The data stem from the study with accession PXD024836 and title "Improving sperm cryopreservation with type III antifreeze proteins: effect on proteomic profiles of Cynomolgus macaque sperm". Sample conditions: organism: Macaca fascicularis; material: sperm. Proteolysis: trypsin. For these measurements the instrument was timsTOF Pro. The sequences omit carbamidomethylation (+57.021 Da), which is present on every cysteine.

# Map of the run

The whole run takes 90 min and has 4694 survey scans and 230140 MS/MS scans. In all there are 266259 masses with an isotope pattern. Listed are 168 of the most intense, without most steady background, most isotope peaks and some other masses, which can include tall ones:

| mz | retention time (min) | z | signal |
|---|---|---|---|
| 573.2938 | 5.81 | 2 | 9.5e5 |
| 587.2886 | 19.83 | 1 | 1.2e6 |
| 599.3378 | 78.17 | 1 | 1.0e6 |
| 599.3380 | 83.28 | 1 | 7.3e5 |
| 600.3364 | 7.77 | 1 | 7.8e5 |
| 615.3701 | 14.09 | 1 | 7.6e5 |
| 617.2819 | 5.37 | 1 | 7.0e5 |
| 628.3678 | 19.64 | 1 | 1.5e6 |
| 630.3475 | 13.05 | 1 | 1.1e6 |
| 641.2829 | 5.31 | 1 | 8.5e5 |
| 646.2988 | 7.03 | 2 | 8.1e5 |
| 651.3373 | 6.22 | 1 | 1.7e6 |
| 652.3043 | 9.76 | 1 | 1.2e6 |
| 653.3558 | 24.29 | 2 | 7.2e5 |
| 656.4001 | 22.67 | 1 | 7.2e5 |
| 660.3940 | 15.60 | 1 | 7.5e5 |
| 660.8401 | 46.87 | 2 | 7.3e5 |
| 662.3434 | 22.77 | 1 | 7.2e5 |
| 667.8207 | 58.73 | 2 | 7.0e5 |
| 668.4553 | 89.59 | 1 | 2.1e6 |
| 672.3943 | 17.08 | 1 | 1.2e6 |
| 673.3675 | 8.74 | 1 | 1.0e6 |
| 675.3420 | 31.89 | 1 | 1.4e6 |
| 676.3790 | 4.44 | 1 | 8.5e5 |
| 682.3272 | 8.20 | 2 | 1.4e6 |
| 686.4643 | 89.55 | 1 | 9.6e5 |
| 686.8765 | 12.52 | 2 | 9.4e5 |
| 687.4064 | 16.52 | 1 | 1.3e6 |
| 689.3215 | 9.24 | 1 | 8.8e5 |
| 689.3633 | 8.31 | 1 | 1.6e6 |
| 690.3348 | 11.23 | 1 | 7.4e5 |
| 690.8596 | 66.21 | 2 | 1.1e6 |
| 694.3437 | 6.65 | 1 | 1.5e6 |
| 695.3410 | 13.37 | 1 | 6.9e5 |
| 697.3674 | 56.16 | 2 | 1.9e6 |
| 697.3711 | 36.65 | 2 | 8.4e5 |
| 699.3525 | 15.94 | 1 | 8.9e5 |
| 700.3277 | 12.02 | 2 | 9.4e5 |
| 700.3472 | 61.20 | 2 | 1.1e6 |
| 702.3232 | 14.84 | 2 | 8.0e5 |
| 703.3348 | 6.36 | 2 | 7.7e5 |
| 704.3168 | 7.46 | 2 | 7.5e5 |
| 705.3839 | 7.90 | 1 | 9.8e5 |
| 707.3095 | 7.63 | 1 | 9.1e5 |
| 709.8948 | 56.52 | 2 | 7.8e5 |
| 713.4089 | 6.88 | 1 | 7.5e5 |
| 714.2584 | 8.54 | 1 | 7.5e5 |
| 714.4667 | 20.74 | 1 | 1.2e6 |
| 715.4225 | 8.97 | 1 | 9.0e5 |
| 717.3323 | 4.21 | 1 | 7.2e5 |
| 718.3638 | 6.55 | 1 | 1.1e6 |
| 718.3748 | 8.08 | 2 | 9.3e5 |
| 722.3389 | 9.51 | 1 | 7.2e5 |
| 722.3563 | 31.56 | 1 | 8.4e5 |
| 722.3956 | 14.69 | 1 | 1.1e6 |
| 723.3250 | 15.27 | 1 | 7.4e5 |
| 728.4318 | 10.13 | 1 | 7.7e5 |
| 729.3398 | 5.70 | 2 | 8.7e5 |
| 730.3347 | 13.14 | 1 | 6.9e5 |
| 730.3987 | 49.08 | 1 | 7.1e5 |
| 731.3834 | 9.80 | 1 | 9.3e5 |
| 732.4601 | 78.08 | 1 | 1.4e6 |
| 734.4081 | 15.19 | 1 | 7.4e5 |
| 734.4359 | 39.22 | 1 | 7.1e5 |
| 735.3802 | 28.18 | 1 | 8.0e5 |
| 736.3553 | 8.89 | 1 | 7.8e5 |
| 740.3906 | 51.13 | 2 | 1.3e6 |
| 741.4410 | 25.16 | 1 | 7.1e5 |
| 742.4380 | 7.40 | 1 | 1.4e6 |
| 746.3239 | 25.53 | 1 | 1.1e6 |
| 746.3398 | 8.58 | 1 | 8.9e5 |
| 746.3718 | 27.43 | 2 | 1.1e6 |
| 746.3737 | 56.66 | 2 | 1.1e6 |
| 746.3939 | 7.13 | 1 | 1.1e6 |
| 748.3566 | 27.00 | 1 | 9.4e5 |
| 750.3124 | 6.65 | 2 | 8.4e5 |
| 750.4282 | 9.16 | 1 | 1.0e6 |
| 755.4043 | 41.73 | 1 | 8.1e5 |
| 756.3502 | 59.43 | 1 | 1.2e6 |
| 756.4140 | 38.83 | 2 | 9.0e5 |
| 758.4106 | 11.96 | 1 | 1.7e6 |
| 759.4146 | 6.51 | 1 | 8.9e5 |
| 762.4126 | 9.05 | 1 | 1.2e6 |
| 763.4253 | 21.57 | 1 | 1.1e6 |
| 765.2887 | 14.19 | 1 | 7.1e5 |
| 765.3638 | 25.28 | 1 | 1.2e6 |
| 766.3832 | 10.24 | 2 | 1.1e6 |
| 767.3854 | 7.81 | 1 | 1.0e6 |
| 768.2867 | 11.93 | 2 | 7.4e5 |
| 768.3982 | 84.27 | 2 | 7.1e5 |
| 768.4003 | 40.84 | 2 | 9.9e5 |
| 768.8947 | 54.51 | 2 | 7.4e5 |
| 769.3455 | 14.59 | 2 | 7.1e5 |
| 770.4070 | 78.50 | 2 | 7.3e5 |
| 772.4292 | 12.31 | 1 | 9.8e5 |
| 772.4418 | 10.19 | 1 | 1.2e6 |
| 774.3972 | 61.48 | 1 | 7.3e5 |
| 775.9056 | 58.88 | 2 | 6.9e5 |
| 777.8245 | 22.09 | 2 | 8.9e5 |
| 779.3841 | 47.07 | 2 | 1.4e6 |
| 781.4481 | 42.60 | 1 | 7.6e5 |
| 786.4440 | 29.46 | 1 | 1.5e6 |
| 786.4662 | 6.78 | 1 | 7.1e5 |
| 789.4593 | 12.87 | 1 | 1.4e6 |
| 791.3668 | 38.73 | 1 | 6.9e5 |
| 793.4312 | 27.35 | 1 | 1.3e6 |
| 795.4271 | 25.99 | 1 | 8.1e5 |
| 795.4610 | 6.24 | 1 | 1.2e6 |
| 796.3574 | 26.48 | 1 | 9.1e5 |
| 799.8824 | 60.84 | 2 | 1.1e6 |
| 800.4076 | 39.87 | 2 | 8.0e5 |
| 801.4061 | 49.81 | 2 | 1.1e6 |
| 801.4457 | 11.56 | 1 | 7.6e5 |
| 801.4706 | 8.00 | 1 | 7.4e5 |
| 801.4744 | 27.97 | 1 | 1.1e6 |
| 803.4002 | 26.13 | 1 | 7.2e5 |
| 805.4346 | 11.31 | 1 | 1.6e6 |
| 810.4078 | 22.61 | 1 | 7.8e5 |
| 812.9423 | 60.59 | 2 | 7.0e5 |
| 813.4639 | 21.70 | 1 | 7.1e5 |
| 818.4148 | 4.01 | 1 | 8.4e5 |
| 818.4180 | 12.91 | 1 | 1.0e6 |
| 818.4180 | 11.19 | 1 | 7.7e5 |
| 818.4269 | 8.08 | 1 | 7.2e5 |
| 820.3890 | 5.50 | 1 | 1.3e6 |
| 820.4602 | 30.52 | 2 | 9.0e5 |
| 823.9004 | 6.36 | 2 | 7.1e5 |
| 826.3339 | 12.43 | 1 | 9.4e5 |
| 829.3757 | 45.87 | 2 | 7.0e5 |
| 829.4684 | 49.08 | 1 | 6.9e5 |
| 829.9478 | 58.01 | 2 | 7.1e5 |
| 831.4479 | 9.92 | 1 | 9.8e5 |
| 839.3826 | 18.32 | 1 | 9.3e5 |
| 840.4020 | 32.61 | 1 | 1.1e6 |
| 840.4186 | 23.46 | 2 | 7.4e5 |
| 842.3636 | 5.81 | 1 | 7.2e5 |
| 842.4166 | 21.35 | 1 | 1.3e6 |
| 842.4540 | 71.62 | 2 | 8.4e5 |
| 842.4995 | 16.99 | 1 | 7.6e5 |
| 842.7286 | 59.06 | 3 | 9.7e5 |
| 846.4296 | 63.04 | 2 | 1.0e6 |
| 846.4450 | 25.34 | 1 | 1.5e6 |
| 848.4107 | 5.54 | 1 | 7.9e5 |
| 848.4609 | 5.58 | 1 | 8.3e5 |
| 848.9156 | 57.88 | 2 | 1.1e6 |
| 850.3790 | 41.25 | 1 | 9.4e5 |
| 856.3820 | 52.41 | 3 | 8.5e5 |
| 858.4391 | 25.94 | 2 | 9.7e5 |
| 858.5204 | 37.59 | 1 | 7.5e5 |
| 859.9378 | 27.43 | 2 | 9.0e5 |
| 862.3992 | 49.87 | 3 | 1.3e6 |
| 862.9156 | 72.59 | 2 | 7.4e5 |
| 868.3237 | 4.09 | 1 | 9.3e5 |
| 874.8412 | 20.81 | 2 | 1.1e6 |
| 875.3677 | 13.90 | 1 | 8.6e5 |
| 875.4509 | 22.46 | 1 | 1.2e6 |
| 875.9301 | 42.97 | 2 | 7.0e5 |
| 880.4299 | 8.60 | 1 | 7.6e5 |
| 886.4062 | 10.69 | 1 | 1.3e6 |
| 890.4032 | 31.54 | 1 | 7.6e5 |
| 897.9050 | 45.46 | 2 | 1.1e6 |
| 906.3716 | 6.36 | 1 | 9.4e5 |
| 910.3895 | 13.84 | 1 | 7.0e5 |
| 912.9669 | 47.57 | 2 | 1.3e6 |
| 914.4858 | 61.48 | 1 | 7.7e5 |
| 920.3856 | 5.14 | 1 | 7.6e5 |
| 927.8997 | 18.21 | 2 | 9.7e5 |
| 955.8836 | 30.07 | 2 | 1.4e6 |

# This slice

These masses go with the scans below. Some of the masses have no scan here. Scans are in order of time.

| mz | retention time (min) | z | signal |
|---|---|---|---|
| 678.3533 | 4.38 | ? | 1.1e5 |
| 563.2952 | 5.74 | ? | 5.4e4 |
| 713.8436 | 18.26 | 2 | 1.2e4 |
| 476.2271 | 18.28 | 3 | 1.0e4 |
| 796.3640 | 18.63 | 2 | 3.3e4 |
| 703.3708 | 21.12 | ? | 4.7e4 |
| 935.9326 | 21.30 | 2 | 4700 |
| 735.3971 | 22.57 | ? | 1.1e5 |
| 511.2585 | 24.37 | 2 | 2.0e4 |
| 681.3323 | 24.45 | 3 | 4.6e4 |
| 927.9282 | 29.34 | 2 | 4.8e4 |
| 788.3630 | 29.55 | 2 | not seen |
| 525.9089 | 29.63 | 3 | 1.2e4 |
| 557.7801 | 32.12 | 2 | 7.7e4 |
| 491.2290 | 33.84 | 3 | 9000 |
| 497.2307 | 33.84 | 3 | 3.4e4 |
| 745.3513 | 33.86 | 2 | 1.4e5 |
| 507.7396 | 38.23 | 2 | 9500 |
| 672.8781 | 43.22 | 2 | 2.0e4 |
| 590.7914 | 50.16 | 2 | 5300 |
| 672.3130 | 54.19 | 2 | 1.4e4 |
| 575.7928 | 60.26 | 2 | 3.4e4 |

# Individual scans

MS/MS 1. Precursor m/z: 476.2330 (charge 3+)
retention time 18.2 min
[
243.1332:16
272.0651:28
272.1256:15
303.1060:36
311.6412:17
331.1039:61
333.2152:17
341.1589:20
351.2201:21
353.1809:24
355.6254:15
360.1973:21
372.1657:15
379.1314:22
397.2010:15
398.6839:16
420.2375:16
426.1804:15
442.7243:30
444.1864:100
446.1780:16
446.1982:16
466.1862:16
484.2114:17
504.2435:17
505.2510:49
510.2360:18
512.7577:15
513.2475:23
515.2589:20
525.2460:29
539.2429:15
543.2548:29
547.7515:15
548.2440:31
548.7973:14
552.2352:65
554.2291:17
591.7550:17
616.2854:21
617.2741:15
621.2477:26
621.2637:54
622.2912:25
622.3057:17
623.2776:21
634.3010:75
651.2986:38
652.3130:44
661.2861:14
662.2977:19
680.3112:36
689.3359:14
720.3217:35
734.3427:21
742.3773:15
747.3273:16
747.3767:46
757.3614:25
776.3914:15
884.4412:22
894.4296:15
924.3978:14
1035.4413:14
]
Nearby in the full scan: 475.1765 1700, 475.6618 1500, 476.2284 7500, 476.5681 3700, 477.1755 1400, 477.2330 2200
Matched peaks: 333.2152 y3 +SVK | 505.2510 y5 +GD | 634.3010 y6 +E | 747.3767 y7 +I | 884.4412 y8 +H | 442.7243 y8^2 | 548.7973 y10^2 +LV | 331.1039 b3 +ST[Dehydrated]C | 444.1864 b4 +L | 543.2548 b5 +V | 680.3112 b6 +H | 397.2010 b7^2 +I | 547.7515 b10^2 +EGD | 616.2854 y6-H2O | 617.2741 y6-NH3 | 426.1804 b4-H2O | 525.2460 b5-H2O | 662.2977 b6-H2O | 303.1060 a3 | 515.2589 a5 | 652.3130 a6
ID: ST[Dehydrated]CLVHIEGDSVK
Assignment confidence: 0.55
Also possible: S[Dehydrated]TCLVHIEGDSVK (0.35)
Same sequence; the site is what is uncertain.

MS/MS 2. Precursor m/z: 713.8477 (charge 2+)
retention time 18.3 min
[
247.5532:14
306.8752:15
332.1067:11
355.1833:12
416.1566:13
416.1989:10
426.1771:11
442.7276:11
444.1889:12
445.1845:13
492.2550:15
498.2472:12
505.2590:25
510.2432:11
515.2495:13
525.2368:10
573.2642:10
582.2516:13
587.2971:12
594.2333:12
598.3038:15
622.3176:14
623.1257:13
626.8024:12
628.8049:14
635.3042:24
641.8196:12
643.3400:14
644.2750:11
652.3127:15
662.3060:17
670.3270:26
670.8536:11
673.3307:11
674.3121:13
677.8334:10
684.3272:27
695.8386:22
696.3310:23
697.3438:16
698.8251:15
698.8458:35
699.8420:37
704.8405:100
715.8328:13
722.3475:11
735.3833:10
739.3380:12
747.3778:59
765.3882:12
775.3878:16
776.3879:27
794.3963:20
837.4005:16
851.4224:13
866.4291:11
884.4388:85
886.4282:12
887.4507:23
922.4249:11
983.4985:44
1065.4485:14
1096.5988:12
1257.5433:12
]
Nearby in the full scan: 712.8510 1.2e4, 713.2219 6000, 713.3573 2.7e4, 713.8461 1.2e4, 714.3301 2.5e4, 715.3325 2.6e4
Matched peaks: 505.2590 y5 | 747.3778 y7 +IE | 884.4388 y8 +H | 442.7276 y8^2 | 983.4985 y9 +V | 492.2550 y9^2 | 1096.5988 y10 +L | 628.8049 y11^2 +C | 670.3270 y12^2 +T[Dehydrated] | 444.1889 b4 | 922.4249 b8 | 866.4291 y8-H2O | 426.1771 b4-H2O | 525.2368 b5-H2O | 662.3060 b6-H2O | 775.3878 b7-H2O | 582.2516 b11-H2O^2 | 704.8405 precursor-H2O^2 | 510.2432 CLVH internal
ID: ST[Dehydrated]CLVHIEGDSVK
Assignment confidence: 0.35
Also possible: none

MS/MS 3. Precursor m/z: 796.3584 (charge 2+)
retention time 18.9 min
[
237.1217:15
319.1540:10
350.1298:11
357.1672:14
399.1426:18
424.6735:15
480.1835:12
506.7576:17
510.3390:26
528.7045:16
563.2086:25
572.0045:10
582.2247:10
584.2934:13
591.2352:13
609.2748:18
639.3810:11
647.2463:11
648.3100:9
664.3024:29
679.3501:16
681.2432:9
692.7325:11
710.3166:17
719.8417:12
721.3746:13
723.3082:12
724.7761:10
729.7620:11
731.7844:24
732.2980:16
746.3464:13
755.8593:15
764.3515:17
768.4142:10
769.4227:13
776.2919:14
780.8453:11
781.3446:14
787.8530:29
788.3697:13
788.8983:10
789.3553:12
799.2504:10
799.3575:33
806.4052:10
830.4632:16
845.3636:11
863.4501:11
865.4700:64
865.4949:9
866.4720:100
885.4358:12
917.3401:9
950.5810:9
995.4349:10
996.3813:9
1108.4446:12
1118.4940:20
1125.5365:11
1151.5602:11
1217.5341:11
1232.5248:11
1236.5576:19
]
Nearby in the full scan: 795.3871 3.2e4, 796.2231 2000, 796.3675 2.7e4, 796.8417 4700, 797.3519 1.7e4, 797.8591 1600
Matched peaks: 510.3390 y4 | 639.3810 y5 +E | 768.4142 y6 +E | 865.4700 y7 +P | 506.7576 y8^2 +M[Oxidation] | 664.3024 y11^2 +GEE | 723.3082 b12^2 | 237.1217 a2 | 787.8530 precursor-NH3^2 | 350.1298 YGE internal
ID: TYGEEM[Oxidation]PEEIHLK
Assignment confidence: 0.99
Also possible: none

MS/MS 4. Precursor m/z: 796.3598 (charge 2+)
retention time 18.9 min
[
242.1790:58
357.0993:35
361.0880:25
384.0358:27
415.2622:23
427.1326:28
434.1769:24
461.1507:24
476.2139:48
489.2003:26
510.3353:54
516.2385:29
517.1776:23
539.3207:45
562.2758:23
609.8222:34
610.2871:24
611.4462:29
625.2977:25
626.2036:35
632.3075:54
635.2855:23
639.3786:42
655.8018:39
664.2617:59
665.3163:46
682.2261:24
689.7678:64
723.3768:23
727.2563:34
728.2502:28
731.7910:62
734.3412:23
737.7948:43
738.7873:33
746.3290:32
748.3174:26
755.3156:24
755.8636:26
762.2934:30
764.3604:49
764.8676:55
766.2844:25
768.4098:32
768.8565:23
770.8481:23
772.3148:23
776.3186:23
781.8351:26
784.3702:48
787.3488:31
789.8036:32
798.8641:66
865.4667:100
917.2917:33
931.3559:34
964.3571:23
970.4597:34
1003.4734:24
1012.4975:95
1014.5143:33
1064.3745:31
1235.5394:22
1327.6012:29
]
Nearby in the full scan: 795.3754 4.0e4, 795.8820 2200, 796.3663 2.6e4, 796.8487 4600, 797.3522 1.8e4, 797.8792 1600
The same precursor as scan 3 and at about the same time. Shared peaks include that scan's y4, y5, y6 and y7.
Matched peaks: 510.3353 y4 | 639.3786 y5 +E | 768.4098 y6 +E | 865.4667 y7 +P | 1012.4975 y8 +M[Oxidation] | 1327.6012 y11 +GEE | 727.2563 b6 | 562.2758 y9-H2O^2 | 655.8018 y11-NH3^2 | 1064.3745 b9-H2O | 764.3604 precursor-CH4SO^2 | 787.3488 precursor-H2O^2 | 764.8676 precursor-CH4SO^2 isotope
ID: TYGEEM[Oxidation]PEEIHLK
Assignment confidence: 0.99
Also possible: none

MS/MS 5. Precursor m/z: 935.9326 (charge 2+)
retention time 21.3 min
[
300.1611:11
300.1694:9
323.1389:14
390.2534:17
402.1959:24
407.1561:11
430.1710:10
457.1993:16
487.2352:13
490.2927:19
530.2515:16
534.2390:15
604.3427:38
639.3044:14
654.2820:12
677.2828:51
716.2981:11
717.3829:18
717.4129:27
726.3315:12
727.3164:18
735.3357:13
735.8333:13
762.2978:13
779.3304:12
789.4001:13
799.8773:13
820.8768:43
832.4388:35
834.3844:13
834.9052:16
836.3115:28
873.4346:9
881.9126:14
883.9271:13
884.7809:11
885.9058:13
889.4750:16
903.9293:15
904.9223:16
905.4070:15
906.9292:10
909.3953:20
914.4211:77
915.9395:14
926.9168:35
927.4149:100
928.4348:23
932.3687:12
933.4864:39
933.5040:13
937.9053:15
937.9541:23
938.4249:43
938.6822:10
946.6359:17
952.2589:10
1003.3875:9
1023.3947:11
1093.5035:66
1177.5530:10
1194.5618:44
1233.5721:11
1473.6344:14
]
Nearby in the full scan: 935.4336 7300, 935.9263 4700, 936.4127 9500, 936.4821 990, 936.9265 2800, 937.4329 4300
Matched peaks: 490.2927 y4 | 604.3427 y5 +N | 717.4129 y6 +I | 832.4388 y7 +D | 933.5040 y8 +T | 1093.5035 y9 +C | 1194.5618 y10 +T | 735.3357 y12^2 +QM[Oxidation] | 820.8768 y13^2 +K[Carbamyl] | 402.1959 b3 +TEK[Carbamyl] | 530.2515 b4 +Q | 677.2828 b5 +M[Oxidation] | 1177.5530 y10-NH3 | 726.3315 y12-H2O^2 | 903.9293 precursor-CH4SO^2 | 926.9168 precursor-H2O^2 | 927.4149 precursor-NH3^2 | 735.8333 y12^2 isotope
ID: TEK[Carbamyl]QM[Oxidation]TCTDINTLTR
Assignment confidence: 0.90
Also possible: none

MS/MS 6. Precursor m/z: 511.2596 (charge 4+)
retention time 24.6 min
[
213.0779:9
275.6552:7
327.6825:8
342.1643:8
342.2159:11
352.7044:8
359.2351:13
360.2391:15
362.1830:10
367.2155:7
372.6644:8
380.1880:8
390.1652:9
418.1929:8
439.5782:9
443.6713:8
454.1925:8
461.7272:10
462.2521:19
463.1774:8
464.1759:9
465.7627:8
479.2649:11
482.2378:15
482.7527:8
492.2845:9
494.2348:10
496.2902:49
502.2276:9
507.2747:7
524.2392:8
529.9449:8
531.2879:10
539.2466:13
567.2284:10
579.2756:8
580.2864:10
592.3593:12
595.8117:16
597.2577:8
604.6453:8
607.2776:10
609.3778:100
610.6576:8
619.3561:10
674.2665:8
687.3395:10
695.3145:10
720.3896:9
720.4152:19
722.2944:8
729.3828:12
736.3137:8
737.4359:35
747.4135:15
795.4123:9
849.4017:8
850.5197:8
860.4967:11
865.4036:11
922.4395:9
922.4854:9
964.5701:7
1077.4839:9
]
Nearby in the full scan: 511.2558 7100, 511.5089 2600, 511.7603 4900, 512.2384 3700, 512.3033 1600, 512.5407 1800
Matched peaks: 359.2351 y3 +LAR | 496.2902 y4 +H | 609.3778 y5 +I | 737.4359 y6 +Q | 850.5197 y7 +L | 964.5701 y8 +N | 729.3828 y12^2 | 610.6576 y15^3 +DKE | 722.2944 b6 | 418.1929 b7^2 +L | 342.2159 y3-NH3 | 479.2649 y4-NH3 | 592.3593 y5-NH3 | 720.4152 y6-NH3 | 531.2879 y9-NH3^2 | 595.8117 y10-NH3^2 | 720.3896 y12-H2O^2 | 567.2284 b5-H2O | 380.1880 EHL internal | 494.2348 HLEN internal | 607.2776 PDKEH internal
ID: N[Deamidated]PDKEHLENNLQIHLAR
Assignment confidence: 0.40
Also possible: NPDKEHLENN[Deamidated]LQIHLAR (0.30); NPDKEHLENNLQIHLAR at M+1 (0.10); NPDKEHLEN[Deamidated]NLQIHLAR (0.05)
A deamidated peptide is hard to tell from a heavier isotope of the unmodified one.

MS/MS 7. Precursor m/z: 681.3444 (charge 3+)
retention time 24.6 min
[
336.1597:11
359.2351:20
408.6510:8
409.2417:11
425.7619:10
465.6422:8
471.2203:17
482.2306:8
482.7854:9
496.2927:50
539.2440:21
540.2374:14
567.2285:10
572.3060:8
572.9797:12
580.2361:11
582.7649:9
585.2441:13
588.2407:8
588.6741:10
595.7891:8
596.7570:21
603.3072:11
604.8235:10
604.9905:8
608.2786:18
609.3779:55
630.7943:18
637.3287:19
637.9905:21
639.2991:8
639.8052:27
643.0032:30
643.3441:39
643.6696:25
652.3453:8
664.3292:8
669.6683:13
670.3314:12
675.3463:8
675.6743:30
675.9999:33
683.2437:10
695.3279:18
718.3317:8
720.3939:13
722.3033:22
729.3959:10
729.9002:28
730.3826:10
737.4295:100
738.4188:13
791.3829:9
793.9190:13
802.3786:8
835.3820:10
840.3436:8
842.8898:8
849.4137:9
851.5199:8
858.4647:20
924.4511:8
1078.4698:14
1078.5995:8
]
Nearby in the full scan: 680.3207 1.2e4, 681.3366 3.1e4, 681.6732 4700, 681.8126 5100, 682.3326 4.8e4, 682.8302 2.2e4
Matched peaks: 359.2351 y3 +LAR | 496.2927 y4 +H | 609.3779 y5 +I | 737.4295 y6 +Q | 425.7619 y7^2 +L | 482.7854 y8^2 +N | 1078.5995 y9 +N | 729.3959 y12^2 +HLE | 793.9190 y13^2 +E | 572.3060 y14^3 +K | 643.0032 y16^3 +PD | 585.2441 b5 | 722.3033 b6 +H | 835.3820 b7 +L | 1078.4698 b9 +EN | 596.7570 b10^2 +N | 652.3453 y11-NH3^2 | 720.3939 y12-H2O^2 | 567.2285 b5-H2O | 588.2407 b10-NH3^2 | 675.3463 precursor-H2O^3 | 675.6743 precursor-NH3^3
ID: N[Deamidated]PDKEHLENNLQIHLAR
Assignment confidence: 0.98
Also possible: none

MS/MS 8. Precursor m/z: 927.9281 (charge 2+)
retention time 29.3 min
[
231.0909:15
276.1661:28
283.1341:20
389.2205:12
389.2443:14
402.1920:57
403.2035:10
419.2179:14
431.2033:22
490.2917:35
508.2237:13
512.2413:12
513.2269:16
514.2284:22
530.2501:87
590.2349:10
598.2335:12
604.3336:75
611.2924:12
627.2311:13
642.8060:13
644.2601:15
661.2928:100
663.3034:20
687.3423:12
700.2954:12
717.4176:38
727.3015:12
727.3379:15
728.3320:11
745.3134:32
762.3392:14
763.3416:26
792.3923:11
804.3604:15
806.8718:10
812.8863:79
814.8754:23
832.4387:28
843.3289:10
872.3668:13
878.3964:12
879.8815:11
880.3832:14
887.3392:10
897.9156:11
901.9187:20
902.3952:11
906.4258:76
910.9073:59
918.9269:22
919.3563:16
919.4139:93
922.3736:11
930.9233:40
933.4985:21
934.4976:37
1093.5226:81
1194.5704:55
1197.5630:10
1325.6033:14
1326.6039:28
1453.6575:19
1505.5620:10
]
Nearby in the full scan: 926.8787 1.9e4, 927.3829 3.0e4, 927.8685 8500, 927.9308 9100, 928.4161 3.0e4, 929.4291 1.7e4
Relative to scan 5, this peptide measures about 16.01 Da lighter. The peaks in common include scan 5's b4, y4, y5, y6, y7, y8, y9 and y10. Shifted by that mass, divided by the ion's charge: scan 5's y12^2 to 727.3379, y13^2 to 812.8863.
Matched peaks: 276.1661 y2 +TR | 389.2443 y3 +L | 490.2917 y4 +T | 604.3336 y5 +N | 717.4176 y6 +I | 832.4387 y7 +D | 933.4985 y8 +T | 1093.5226 y9 +C | 1194.5704 y10 +T | 1325.6033 y11 +M | 663.3034 y11^2 | 1453.6575 y12 +Q | 727.3379 y12^2 | 812.8863 y13^2 +K[Carbamyl] | 231.0909 b2 +TE | 402.1920 b3 +K[Carbamyl] | 530.2501 b4 +Q | 661.2928 b5 +M | 762.3392 b6 +T | 922.3736 b7 +C | 804.3604 y13-NH3^2 | 512.2413 b4-H2O | 513.2269 b4-NH3 | 644.2601 b5-NH3 | 745.3134 b6-NH3 | 918.9269 precursor-H2O^2 | 919.4139 precursor-NH3^2 | 431.2033 K[Carbamyl]QM internal
ID: TEK[Carbamyl]QMTCTDINTLTR
Assignment confidence: 0.65
Also possible: [Carbamyl]-TEKQMTCTDINTLTR (0.20)
Same sequence; the site is what is uncertain.

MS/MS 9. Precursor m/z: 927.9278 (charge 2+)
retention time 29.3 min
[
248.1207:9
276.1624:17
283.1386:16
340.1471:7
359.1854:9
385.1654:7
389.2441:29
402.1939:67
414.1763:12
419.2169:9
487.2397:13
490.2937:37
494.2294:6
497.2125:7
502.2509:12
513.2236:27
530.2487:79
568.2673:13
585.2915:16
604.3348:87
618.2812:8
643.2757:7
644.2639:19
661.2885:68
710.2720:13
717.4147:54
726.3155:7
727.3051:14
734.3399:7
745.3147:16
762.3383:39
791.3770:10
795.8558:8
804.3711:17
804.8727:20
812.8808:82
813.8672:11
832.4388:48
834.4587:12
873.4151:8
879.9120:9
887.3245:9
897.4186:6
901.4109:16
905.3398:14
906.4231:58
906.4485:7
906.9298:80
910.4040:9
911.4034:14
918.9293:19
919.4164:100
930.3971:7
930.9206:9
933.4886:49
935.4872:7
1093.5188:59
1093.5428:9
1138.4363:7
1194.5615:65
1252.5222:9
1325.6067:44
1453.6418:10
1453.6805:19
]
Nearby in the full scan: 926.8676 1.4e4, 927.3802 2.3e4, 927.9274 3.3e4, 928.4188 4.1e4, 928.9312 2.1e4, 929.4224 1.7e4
Against scan 5, the neutral mass is about 16.01 Da lighter. Recurring here: that scan's b4, y4, y5, y6, y7, y8, y9 and y10. Shifted by that mass: that scan's b5 to 661.2885.
Matched peaks: 276.1624 y2 +TR | 389.2441 y3 +L | 490.2937 y4 +T | 604.3348 y5 +N | 717.4147 y6 +I | 832.4388 y7 +D | 933.4886 y8 +T | 1093.5188 y9 +C | 1194.5615 y10 +T | 1325.6067 y11 +M | 1453.6805 y12 +Q | 791.3770 y13^2 +K | 402.1939 b3 +[Carbamyl]-TEK | 530.2487 b4 +Q | 661.2885 b5 +M | 762.3383 b6 +T | 1138.4363 b9 +CTD | 385.1654 b3-NH3 | 513.2236 b4-NH3 | 643.2757 b5-H2O | 644.2639 b5-NH3 | 745.3147 b6-NH3 | 905.3398 b7-NH3 | 734.3399 a6 | 918.9293 precursor-H2O^2 | 919.4164 precursor-NH3^2
ID: [Carbamyl]-TEKQMTCTDINTLTR
Assignment confidence: 0.85
Also possible: TEK[Carbamyl]QMTCTDINTLTR (0.05)
Same sequence; the site is what is uncertain.

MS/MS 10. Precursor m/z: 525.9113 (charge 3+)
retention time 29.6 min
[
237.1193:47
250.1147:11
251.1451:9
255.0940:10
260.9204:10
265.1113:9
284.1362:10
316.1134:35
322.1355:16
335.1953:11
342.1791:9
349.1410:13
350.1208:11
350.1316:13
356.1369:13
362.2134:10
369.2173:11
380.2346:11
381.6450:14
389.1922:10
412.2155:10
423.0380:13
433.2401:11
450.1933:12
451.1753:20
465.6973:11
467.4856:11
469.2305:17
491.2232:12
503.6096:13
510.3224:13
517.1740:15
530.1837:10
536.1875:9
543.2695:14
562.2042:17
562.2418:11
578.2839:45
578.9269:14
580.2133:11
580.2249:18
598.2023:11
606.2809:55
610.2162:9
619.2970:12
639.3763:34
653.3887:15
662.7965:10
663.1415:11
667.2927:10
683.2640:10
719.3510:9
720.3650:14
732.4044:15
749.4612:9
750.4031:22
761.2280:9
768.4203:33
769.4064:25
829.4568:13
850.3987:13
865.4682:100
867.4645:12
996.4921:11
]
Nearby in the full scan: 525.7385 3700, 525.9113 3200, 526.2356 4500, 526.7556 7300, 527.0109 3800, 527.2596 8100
Compared with scan 3, this peptide measures about 15.99 Da lighter. The peaks in common include that scan's y5, y6 and y7.
Matched peaks: 639.3763 y5 | 768.4203 y6 +E | 865.4682 y7 +P | 433.2401 y7^2 | 996.4921 y8 +M | 265.1113 b2 +TY | 322.1355 b3 +G | 451.1753 b4 +E | 580.2249 b5 +E | 380.2346 y3-NH3 | 750.4031 y6-H2O | 619.2970 y10-NH3^2 | 562.2042 b5-H2O | 237.1193 a2 | 316.1134 GEE internal | 350.1316 YGE internal | 606.2809 PEEIH internal
ID: TYGEEMPEEIHLK
Assignment confidence: 0.99
Also possible: none

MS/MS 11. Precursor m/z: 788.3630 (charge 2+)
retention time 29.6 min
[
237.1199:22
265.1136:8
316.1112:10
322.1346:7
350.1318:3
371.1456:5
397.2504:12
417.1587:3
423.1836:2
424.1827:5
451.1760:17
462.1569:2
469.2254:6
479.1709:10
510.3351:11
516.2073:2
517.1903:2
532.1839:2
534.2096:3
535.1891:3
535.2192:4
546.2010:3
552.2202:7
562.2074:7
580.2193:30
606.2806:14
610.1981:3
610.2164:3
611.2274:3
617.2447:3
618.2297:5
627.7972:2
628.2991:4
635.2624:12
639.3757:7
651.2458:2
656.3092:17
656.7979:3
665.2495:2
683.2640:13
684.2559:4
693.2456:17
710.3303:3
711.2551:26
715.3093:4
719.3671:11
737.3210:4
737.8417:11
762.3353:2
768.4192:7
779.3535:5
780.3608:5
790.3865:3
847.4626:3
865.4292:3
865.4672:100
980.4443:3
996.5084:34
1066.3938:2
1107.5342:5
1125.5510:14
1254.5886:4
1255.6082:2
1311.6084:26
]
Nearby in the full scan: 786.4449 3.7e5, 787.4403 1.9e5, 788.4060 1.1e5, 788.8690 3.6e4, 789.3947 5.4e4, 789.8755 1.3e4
Same neutral mass as scan 10, at another charge and at about the same time. Shared peaks include that scan's b2, b3, b4, b5, y5, y6, y7 and y8.
Matched peaks: 397.2504 y3 +HLK | 510.3351 y4 +I | 639.3757 y5 +E | 768.4192 y6 +E | 865.4672 y7 +P | 996.5084 y8 +M | 1125.5510 y9 +E | 1254.5886 y10 +E | 627.7972 y10^2 | 1311.6084 y11 +G | 656.3092 y11^2 | 737.8417 y12^2 +Y | 265.1136 b2 +TY | 322.1346 b3 +G | 451.1760 b4 +E | 580.2193 b5 +E | 711.2551 b6 +M | 1066.3938 b9 +PEE | 715.3093 b12^2 +IHL | 847.4626 y7-H2O | 1107.5342 y9-H2O | 562.2074 b5-H2O | 693.2456 b6-H2O | 237.1199 a2 | 423.1836 a4 | 552.2202 a5 | 683.2640 a6 | 779.3535 precursor-H2O^2 | 316.1112 GEE internal | 350.1318 YGE internal | 469.2254 PEEI internal | 479.1709 YGEE internal | 606.2806 PEEIH internal | 719.3671 PEEIHL internal | 628.2991 y10^2 isotope
ID: TYGEEMPEEIHLK
Assignment confidence: 0.99
Also possible: none

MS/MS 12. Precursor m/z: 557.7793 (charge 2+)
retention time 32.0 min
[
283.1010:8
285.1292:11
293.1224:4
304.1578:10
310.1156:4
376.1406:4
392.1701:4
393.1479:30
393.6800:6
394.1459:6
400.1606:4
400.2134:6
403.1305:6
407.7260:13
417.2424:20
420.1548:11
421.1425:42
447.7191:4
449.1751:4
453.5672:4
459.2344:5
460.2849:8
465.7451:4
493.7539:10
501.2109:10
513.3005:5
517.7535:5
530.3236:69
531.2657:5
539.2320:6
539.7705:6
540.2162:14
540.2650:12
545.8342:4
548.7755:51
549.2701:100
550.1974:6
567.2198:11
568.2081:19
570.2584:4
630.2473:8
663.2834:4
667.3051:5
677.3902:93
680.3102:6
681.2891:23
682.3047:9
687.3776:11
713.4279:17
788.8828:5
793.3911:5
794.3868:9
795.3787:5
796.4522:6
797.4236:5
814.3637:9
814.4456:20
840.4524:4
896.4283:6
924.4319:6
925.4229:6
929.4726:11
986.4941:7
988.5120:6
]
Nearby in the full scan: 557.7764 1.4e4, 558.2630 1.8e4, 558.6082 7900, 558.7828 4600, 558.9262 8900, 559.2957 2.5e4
Matched peaks: 304.1578 y2 +ER | 417.2424 y3 +L | 530.3236 y4 +L | 677.3902 y5 +F | 814.4456 y6 +H | 407.7260 y6^2 | 929.4726 y7 +D | 986.4941 y8 +G | 493.7539 y8^2 | 293.1224 b5^2 | 400.2134 y3-NH3 | 513.3005 y4-NH3 | 797.4236 y6-NH3 | 283.1010 b3-H2O | 420.1548 b4-H2O | 421.1425 b4-NH3 | 567.2198 b5-H2O | 568.2081 b5-NH3 | 680.3102 b6-H2O | 681.2891 b6-NH3 | 793.3911 b7-H2O | 548.7755 precursor-H2O^2 | 549.2701 precursor-NH3^2 | 285.1292 HF internal
ID: QGDHFLLER
Assignment confidence: 0.99
Also possible: none

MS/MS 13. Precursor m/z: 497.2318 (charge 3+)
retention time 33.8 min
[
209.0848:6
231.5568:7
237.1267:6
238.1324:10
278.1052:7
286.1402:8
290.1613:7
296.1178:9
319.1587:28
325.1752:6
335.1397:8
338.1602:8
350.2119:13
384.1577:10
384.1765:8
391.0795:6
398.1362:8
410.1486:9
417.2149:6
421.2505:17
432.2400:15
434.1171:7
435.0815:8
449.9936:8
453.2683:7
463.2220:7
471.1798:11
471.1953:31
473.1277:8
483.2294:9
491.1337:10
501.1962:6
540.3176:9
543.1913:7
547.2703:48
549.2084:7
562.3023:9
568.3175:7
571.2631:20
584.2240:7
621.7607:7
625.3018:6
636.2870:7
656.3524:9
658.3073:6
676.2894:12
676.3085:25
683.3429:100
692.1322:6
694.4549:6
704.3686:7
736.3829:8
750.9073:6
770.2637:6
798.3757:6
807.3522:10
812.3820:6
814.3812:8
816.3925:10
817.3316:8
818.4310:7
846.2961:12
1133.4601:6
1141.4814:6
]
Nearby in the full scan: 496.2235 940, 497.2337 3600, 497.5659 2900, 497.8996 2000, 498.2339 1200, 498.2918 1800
Matched peaks: 319.1587 y3 +GDK | 432.2400 y4 +L | 547.2703 y5 +D | 676.3085 y6 +E | 807.3522 y7 +M | 350.2119 b3 +IVH | 421.2505 b4 +A | 568.3175 b5 +F | 683.3429 b6 +D | 814.3812 b7 +M | 471.1953 HAFD internal
ID: IVHAFDMEDLGDK
Assignment confidence: 0.99
Also possible: none

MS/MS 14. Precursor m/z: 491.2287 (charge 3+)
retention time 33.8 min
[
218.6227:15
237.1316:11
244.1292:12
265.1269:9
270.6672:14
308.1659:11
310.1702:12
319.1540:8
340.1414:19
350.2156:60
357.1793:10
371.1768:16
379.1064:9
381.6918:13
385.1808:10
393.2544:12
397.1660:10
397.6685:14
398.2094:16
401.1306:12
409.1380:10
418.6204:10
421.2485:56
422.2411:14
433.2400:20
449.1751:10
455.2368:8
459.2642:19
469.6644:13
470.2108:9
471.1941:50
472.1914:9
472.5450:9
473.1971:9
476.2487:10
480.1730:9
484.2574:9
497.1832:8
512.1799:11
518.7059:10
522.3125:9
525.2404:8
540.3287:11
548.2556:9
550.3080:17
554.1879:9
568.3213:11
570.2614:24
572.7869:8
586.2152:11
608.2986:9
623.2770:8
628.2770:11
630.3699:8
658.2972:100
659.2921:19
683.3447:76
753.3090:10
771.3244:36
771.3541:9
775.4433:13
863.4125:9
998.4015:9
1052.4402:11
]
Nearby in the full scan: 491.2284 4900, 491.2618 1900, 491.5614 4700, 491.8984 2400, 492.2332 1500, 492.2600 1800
Matched peaks: 658.2972 y6 | 350.2156 b3 +IVH | 421.2485 b4 +A | 568.3213 b5 +F | 683.3447 b6 +D | 244.1292 y2-H2O | 771.3244 y7-H2O | 550.3080 b5-H2O | 393.2544 a4 | 397.1660 ED[Dehydrated]LG internal | 455.2368 VHAF internal | 471.1941 HAFD internal
ID: IVHAFDMED[Dehydrated]LGDK
Assignment confidence: 0.30
Also possible: IVHAFDME[Dehydrated]DLGDK (0.25); IVHAFDMEDLGD[Dehydrated]K (0.20)
Same sequence; the site is what is uncertain.

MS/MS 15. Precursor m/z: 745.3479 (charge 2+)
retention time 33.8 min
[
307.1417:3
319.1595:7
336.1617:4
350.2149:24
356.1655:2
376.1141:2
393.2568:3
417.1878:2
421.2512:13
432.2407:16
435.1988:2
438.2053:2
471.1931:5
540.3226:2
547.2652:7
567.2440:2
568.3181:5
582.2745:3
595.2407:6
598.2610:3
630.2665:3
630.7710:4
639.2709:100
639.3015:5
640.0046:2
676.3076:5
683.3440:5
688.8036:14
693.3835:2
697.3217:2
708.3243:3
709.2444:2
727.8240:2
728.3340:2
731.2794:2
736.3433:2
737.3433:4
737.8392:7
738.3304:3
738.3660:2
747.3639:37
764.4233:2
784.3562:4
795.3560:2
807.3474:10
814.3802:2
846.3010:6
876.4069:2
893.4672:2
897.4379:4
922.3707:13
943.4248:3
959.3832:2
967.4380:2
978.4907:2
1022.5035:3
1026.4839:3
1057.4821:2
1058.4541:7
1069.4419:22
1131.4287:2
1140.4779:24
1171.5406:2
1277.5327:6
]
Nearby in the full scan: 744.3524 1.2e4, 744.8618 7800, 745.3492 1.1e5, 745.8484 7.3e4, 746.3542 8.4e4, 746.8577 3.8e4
The same neutral mass as scan 13, at another charge and at about the same time. The peaks in common include that scan's b5, b6, b7, y3, y4, y5, y6 and y7.
Matched peaks: 319.1595 y3 +GDK | 432.2407 y4 +L | 547.2652 y5 +D | 676.3076 y6 +E | 807.3474 y7 +M | 922.3707 y8 +D | 1069.4419 y9 +F | 1140.4779 y10 +A | 1277.5327 y11 +H | 639.2709 y11^2 | 688.8036 y12^2 +V | 350.2149 b3 +IVH | 421.2512 b4 +A | 568.3181 b5 +F | 683.3440 b6 +D | 814.3802 b7 +M | 943.4248 b8 +E | 1058.4541 b9 +D | 1171.5406 b10 +L | 630.2665 y11-H2O^2 | 393.2568 a4 | 540.3226 a5 | 736.3433 precursor-H2O^2 | 356.1655 HAF internal | 376.1141 DME internal | 471.1931 HAFD internal | 630.7710 y11-H2O^2 isotope
ID: IVHAFDMEDLGDK
Assignment confidence: 0.99
Also possible: none

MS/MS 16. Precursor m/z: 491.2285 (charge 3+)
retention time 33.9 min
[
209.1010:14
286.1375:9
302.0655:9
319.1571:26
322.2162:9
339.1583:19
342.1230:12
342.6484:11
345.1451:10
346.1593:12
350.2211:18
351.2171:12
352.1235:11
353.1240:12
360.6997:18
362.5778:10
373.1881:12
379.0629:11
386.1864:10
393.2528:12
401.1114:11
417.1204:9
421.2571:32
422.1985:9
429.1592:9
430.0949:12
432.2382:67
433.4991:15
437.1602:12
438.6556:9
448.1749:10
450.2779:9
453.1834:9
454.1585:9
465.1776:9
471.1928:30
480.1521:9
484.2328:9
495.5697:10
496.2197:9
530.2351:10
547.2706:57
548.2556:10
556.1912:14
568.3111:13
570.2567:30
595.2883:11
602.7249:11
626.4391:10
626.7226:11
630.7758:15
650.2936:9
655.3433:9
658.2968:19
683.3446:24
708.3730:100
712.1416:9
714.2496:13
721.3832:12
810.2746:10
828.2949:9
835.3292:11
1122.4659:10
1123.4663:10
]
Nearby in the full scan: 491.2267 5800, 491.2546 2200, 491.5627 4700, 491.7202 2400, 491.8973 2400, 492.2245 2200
Against scan 13, this peptide measures about 18.01 Da lighter. The peaks in common include that scan's b3, b4, b5, b6, y3, y4 and y5. Shifted by that mass: that scan's y6 to 658.2968.
Matched peaks: 319.1571 y3 +GDK | 432.2382 y4 +L | 547.2706 y5 +D | 658.2968 y6 +E[Dehydrated] | 1122.4659 y10 | 350.2211 b3 +IVH | 421.2571 b4 +A | 568.3111 b5 +F | 683.3446 b6 +D | 530.2351 y5-NH3 | 322.2162 a3 | 286.1375 DLG internal | 465.1776 AFDM internal | 471.1928 HAFD internal | 1123.4663 y10 isotope
ID: IVHAFDME[Dehydrated]DLGDK
Assignment confidence: 0.85
Also possible: none

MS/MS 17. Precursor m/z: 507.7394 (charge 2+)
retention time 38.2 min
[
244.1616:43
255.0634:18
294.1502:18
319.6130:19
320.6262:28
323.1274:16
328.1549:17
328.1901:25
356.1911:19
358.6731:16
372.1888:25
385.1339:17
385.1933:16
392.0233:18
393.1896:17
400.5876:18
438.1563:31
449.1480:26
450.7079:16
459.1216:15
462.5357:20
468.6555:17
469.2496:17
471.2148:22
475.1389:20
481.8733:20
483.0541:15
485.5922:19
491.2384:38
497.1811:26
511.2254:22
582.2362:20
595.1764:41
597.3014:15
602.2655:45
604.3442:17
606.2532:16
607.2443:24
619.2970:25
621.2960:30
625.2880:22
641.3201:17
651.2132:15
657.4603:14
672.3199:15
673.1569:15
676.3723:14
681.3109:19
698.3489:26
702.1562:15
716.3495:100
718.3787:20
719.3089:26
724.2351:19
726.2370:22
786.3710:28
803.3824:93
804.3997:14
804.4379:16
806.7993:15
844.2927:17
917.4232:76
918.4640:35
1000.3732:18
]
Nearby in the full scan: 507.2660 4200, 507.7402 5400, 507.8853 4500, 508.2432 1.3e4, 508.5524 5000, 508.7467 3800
Matched peaks: 491.2384 y4 | 619.2970 y5 +Q | 716.3495 y6 +P | 803.3824 y7 +S | 917.4232 y8 +N | 625.2880 b6 | 602.2655 y5-NH3 | 393.1896 y7-H2O^2
ID: PNSPQTQDK
Assignment confidence: 0.99
Also possible: none

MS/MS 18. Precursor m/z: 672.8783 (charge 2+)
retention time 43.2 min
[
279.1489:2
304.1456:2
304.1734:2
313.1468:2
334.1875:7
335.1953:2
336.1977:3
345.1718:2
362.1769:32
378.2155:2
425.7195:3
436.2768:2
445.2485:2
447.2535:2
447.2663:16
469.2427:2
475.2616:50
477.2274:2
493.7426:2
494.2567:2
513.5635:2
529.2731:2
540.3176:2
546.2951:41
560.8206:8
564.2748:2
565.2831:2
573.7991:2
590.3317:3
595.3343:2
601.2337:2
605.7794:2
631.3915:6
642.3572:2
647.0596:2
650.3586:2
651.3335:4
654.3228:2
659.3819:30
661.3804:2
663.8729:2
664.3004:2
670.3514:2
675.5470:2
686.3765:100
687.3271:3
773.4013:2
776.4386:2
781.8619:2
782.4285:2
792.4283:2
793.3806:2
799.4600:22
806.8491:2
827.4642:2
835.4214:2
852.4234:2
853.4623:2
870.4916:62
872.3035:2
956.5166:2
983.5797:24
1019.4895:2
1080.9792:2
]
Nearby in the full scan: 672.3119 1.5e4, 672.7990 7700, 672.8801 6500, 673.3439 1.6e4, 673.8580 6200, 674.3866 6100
Matched peaks: 686.3765 y6 | 799.4600 y7 +I | 870.4916 y8 +A | 983.5797 y9 +L | 560.8206 y10^2 +H | 362.1769 b3 +[Glu->pyro-Glu]-ELH | 475.2616 b4 +L | 546.2951 b5 +A | 659.3819 b6 +I | 827.4642 b8 +PA | 956.5166 b9 +E | 782.4285 y7-NH3 | 853.4623 y8-NH3 | 334.1875 a3 | 447.2663 a4 | 663.8729 precursor-H2O^2
ID: [Glu->pyro-Glu]-ELHLAIPAEITR
Assignment confidence: 0.70
Also possible: none

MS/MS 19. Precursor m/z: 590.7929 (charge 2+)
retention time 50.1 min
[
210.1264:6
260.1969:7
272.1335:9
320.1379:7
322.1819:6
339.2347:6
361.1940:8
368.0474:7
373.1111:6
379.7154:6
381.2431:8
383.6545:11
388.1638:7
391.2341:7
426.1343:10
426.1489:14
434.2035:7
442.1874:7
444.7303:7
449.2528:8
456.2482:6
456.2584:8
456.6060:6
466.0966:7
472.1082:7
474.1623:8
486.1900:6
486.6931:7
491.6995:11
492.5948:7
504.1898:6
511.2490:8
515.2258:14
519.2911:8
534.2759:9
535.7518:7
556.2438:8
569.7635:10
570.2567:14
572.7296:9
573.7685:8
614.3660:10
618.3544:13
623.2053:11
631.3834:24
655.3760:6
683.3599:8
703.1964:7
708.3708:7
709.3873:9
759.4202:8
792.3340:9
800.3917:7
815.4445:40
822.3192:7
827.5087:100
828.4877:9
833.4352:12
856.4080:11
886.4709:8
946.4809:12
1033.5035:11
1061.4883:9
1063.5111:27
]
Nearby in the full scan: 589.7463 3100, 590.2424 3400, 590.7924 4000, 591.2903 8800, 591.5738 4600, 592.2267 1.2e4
Matched peaks: 260.1969 y2 +LK | 391.2341 y3 +M | 519.2911 y5 +AG | 618.3544 y6 +V | 379.7154 y8^2 +S[Dehydrated]A | 815.4445 y9 +G | 946.4809 y10 +M | 1033.5035 y11 +S
ID: FSMGS[Dehydrated]AVAGMLK
Assignment confidence: 0.35
Also possible: none

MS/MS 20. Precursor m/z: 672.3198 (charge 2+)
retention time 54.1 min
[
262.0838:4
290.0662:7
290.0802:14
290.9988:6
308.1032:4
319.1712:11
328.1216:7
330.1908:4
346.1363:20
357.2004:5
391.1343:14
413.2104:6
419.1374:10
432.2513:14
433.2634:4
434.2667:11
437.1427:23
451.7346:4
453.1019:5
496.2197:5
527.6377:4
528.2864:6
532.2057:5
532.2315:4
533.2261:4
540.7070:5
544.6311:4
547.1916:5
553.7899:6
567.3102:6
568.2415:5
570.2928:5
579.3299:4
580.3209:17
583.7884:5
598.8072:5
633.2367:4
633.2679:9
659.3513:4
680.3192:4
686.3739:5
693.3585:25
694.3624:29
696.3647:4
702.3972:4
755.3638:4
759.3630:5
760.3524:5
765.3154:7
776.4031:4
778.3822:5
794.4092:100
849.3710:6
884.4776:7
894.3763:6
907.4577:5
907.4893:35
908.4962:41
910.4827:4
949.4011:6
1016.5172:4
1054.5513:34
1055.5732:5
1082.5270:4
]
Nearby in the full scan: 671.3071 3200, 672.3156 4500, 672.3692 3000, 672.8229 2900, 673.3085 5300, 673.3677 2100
Matched peaks: 319.1712 y3 +SGR | 432.2513 y4 +I | 579.3299 y5 +F | 693.3585 y6 +N | 794.4092 y7 +T | 907.4893 y8 +I | 1054.5513 y9 +F | 290.0802 b2 +EC | 437.1427 b3 +F | 765.3154 b6 +ITN | 776.4031 y7-H2O | 419.1374 b3-H2O | 633.2679 b5-H2O | 894.3763 b7-H2O | 262.0838 a2 | 308.1032 CF internal
ID: ECFITNFISGR
Assignment confidence: 0.99
Also possible: none

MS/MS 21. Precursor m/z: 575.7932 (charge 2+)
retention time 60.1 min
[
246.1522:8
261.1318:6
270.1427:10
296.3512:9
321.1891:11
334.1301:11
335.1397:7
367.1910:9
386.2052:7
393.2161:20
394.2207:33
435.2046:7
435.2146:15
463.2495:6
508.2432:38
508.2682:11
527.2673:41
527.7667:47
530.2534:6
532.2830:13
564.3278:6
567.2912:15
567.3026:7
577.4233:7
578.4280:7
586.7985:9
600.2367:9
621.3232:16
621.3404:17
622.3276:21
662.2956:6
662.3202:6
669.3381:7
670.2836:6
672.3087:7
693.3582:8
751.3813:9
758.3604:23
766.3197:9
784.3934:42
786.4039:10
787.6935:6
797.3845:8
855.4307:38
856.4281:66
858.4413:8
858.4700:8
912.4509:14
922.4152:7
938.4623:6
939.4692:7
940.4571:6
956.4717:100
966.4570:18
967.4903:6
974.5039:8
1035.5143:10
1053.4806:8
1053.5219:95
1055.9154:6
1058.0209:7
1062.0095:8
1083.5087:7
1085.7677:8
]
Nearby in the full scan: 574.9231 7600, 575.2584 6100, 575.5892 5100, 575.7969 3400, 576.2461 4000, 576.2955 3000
Matched peaks: 246.1522 y2 +AR | 393.2161 y3 +F | 508.2432 y4 +D | 621.3232 y5 +I | 784.3934 y6 +Y | 855.4307 y7 +A | 956.4717 y8 +T | 1053.5219 y9 +P | 527.2673 y9^2 | 367.1910 b4 | 530.2534 b5 +Y | 758.3604 b7 +ID | 938.4623 y8-H2O | 1035.5143 y9-H2O | 270.1427 PTA internal | 527.7667 y9^2 isotope | 939.4692 y8-H2O isotope
ID: PPTAYIDFAR
Assignment confidence: 0.99
Also possible: none

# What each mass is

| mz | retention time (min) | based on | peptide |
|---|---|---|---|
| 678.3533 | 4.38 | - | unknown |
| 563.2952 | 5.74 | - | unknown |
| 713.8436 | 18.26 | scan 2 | ST[Dehydrated]CLVHIEGDSVK (only a guess) |
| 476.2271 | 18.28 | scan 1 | ST[Dehydrated]CLVHIEGDSVK (site uncertain) |
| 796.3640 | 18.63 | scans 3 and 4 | TYGEEM[Oxidation]PEEIHLK |
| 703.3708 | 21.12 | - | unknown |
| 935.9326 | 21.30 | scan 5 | TEK[Carbamyl]QM[Oxidation]TCTDINTLTR |
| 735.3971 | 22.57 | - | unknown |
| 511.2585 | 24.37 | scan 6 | N[Deamidated]PDKEHLENNLQIHLAR (uncertain) |
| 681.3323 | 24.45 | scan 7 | N[Deamidated]PDKEHLENNLQIHLAR |
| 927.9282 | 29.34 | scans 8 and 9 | [Carbamyl]-TEKQMTCTDINTLTR (site uncertain) |
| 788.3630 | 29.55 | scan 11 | TYGEEMPEEIHLK |
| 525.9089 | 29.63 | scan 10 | TYGEEMPEEIHLK |
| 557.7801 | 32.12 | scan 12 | QGDHFLLER |
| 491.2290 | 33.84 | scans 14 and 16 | IVHAFDME[Dehydrated]DLGDK |
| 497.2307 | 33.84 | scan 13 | IVHAFDMEDLGDK |
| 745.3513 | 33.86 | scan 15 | IVHAFDMEDLGDK |
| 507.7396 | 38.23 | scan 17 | PNSPQTQDK |
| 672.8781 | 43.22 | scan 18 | [Glu->pyro-Glu]-ELHLAIPAEITR (uncertain) |
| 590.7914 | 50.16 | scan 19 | FSMGS[Dehydrated]AVAGMLK (only a guess) |
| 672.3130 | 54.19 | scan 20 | ECFITNFISGR |
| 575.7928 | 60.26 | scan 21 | PPTAYIDFAR |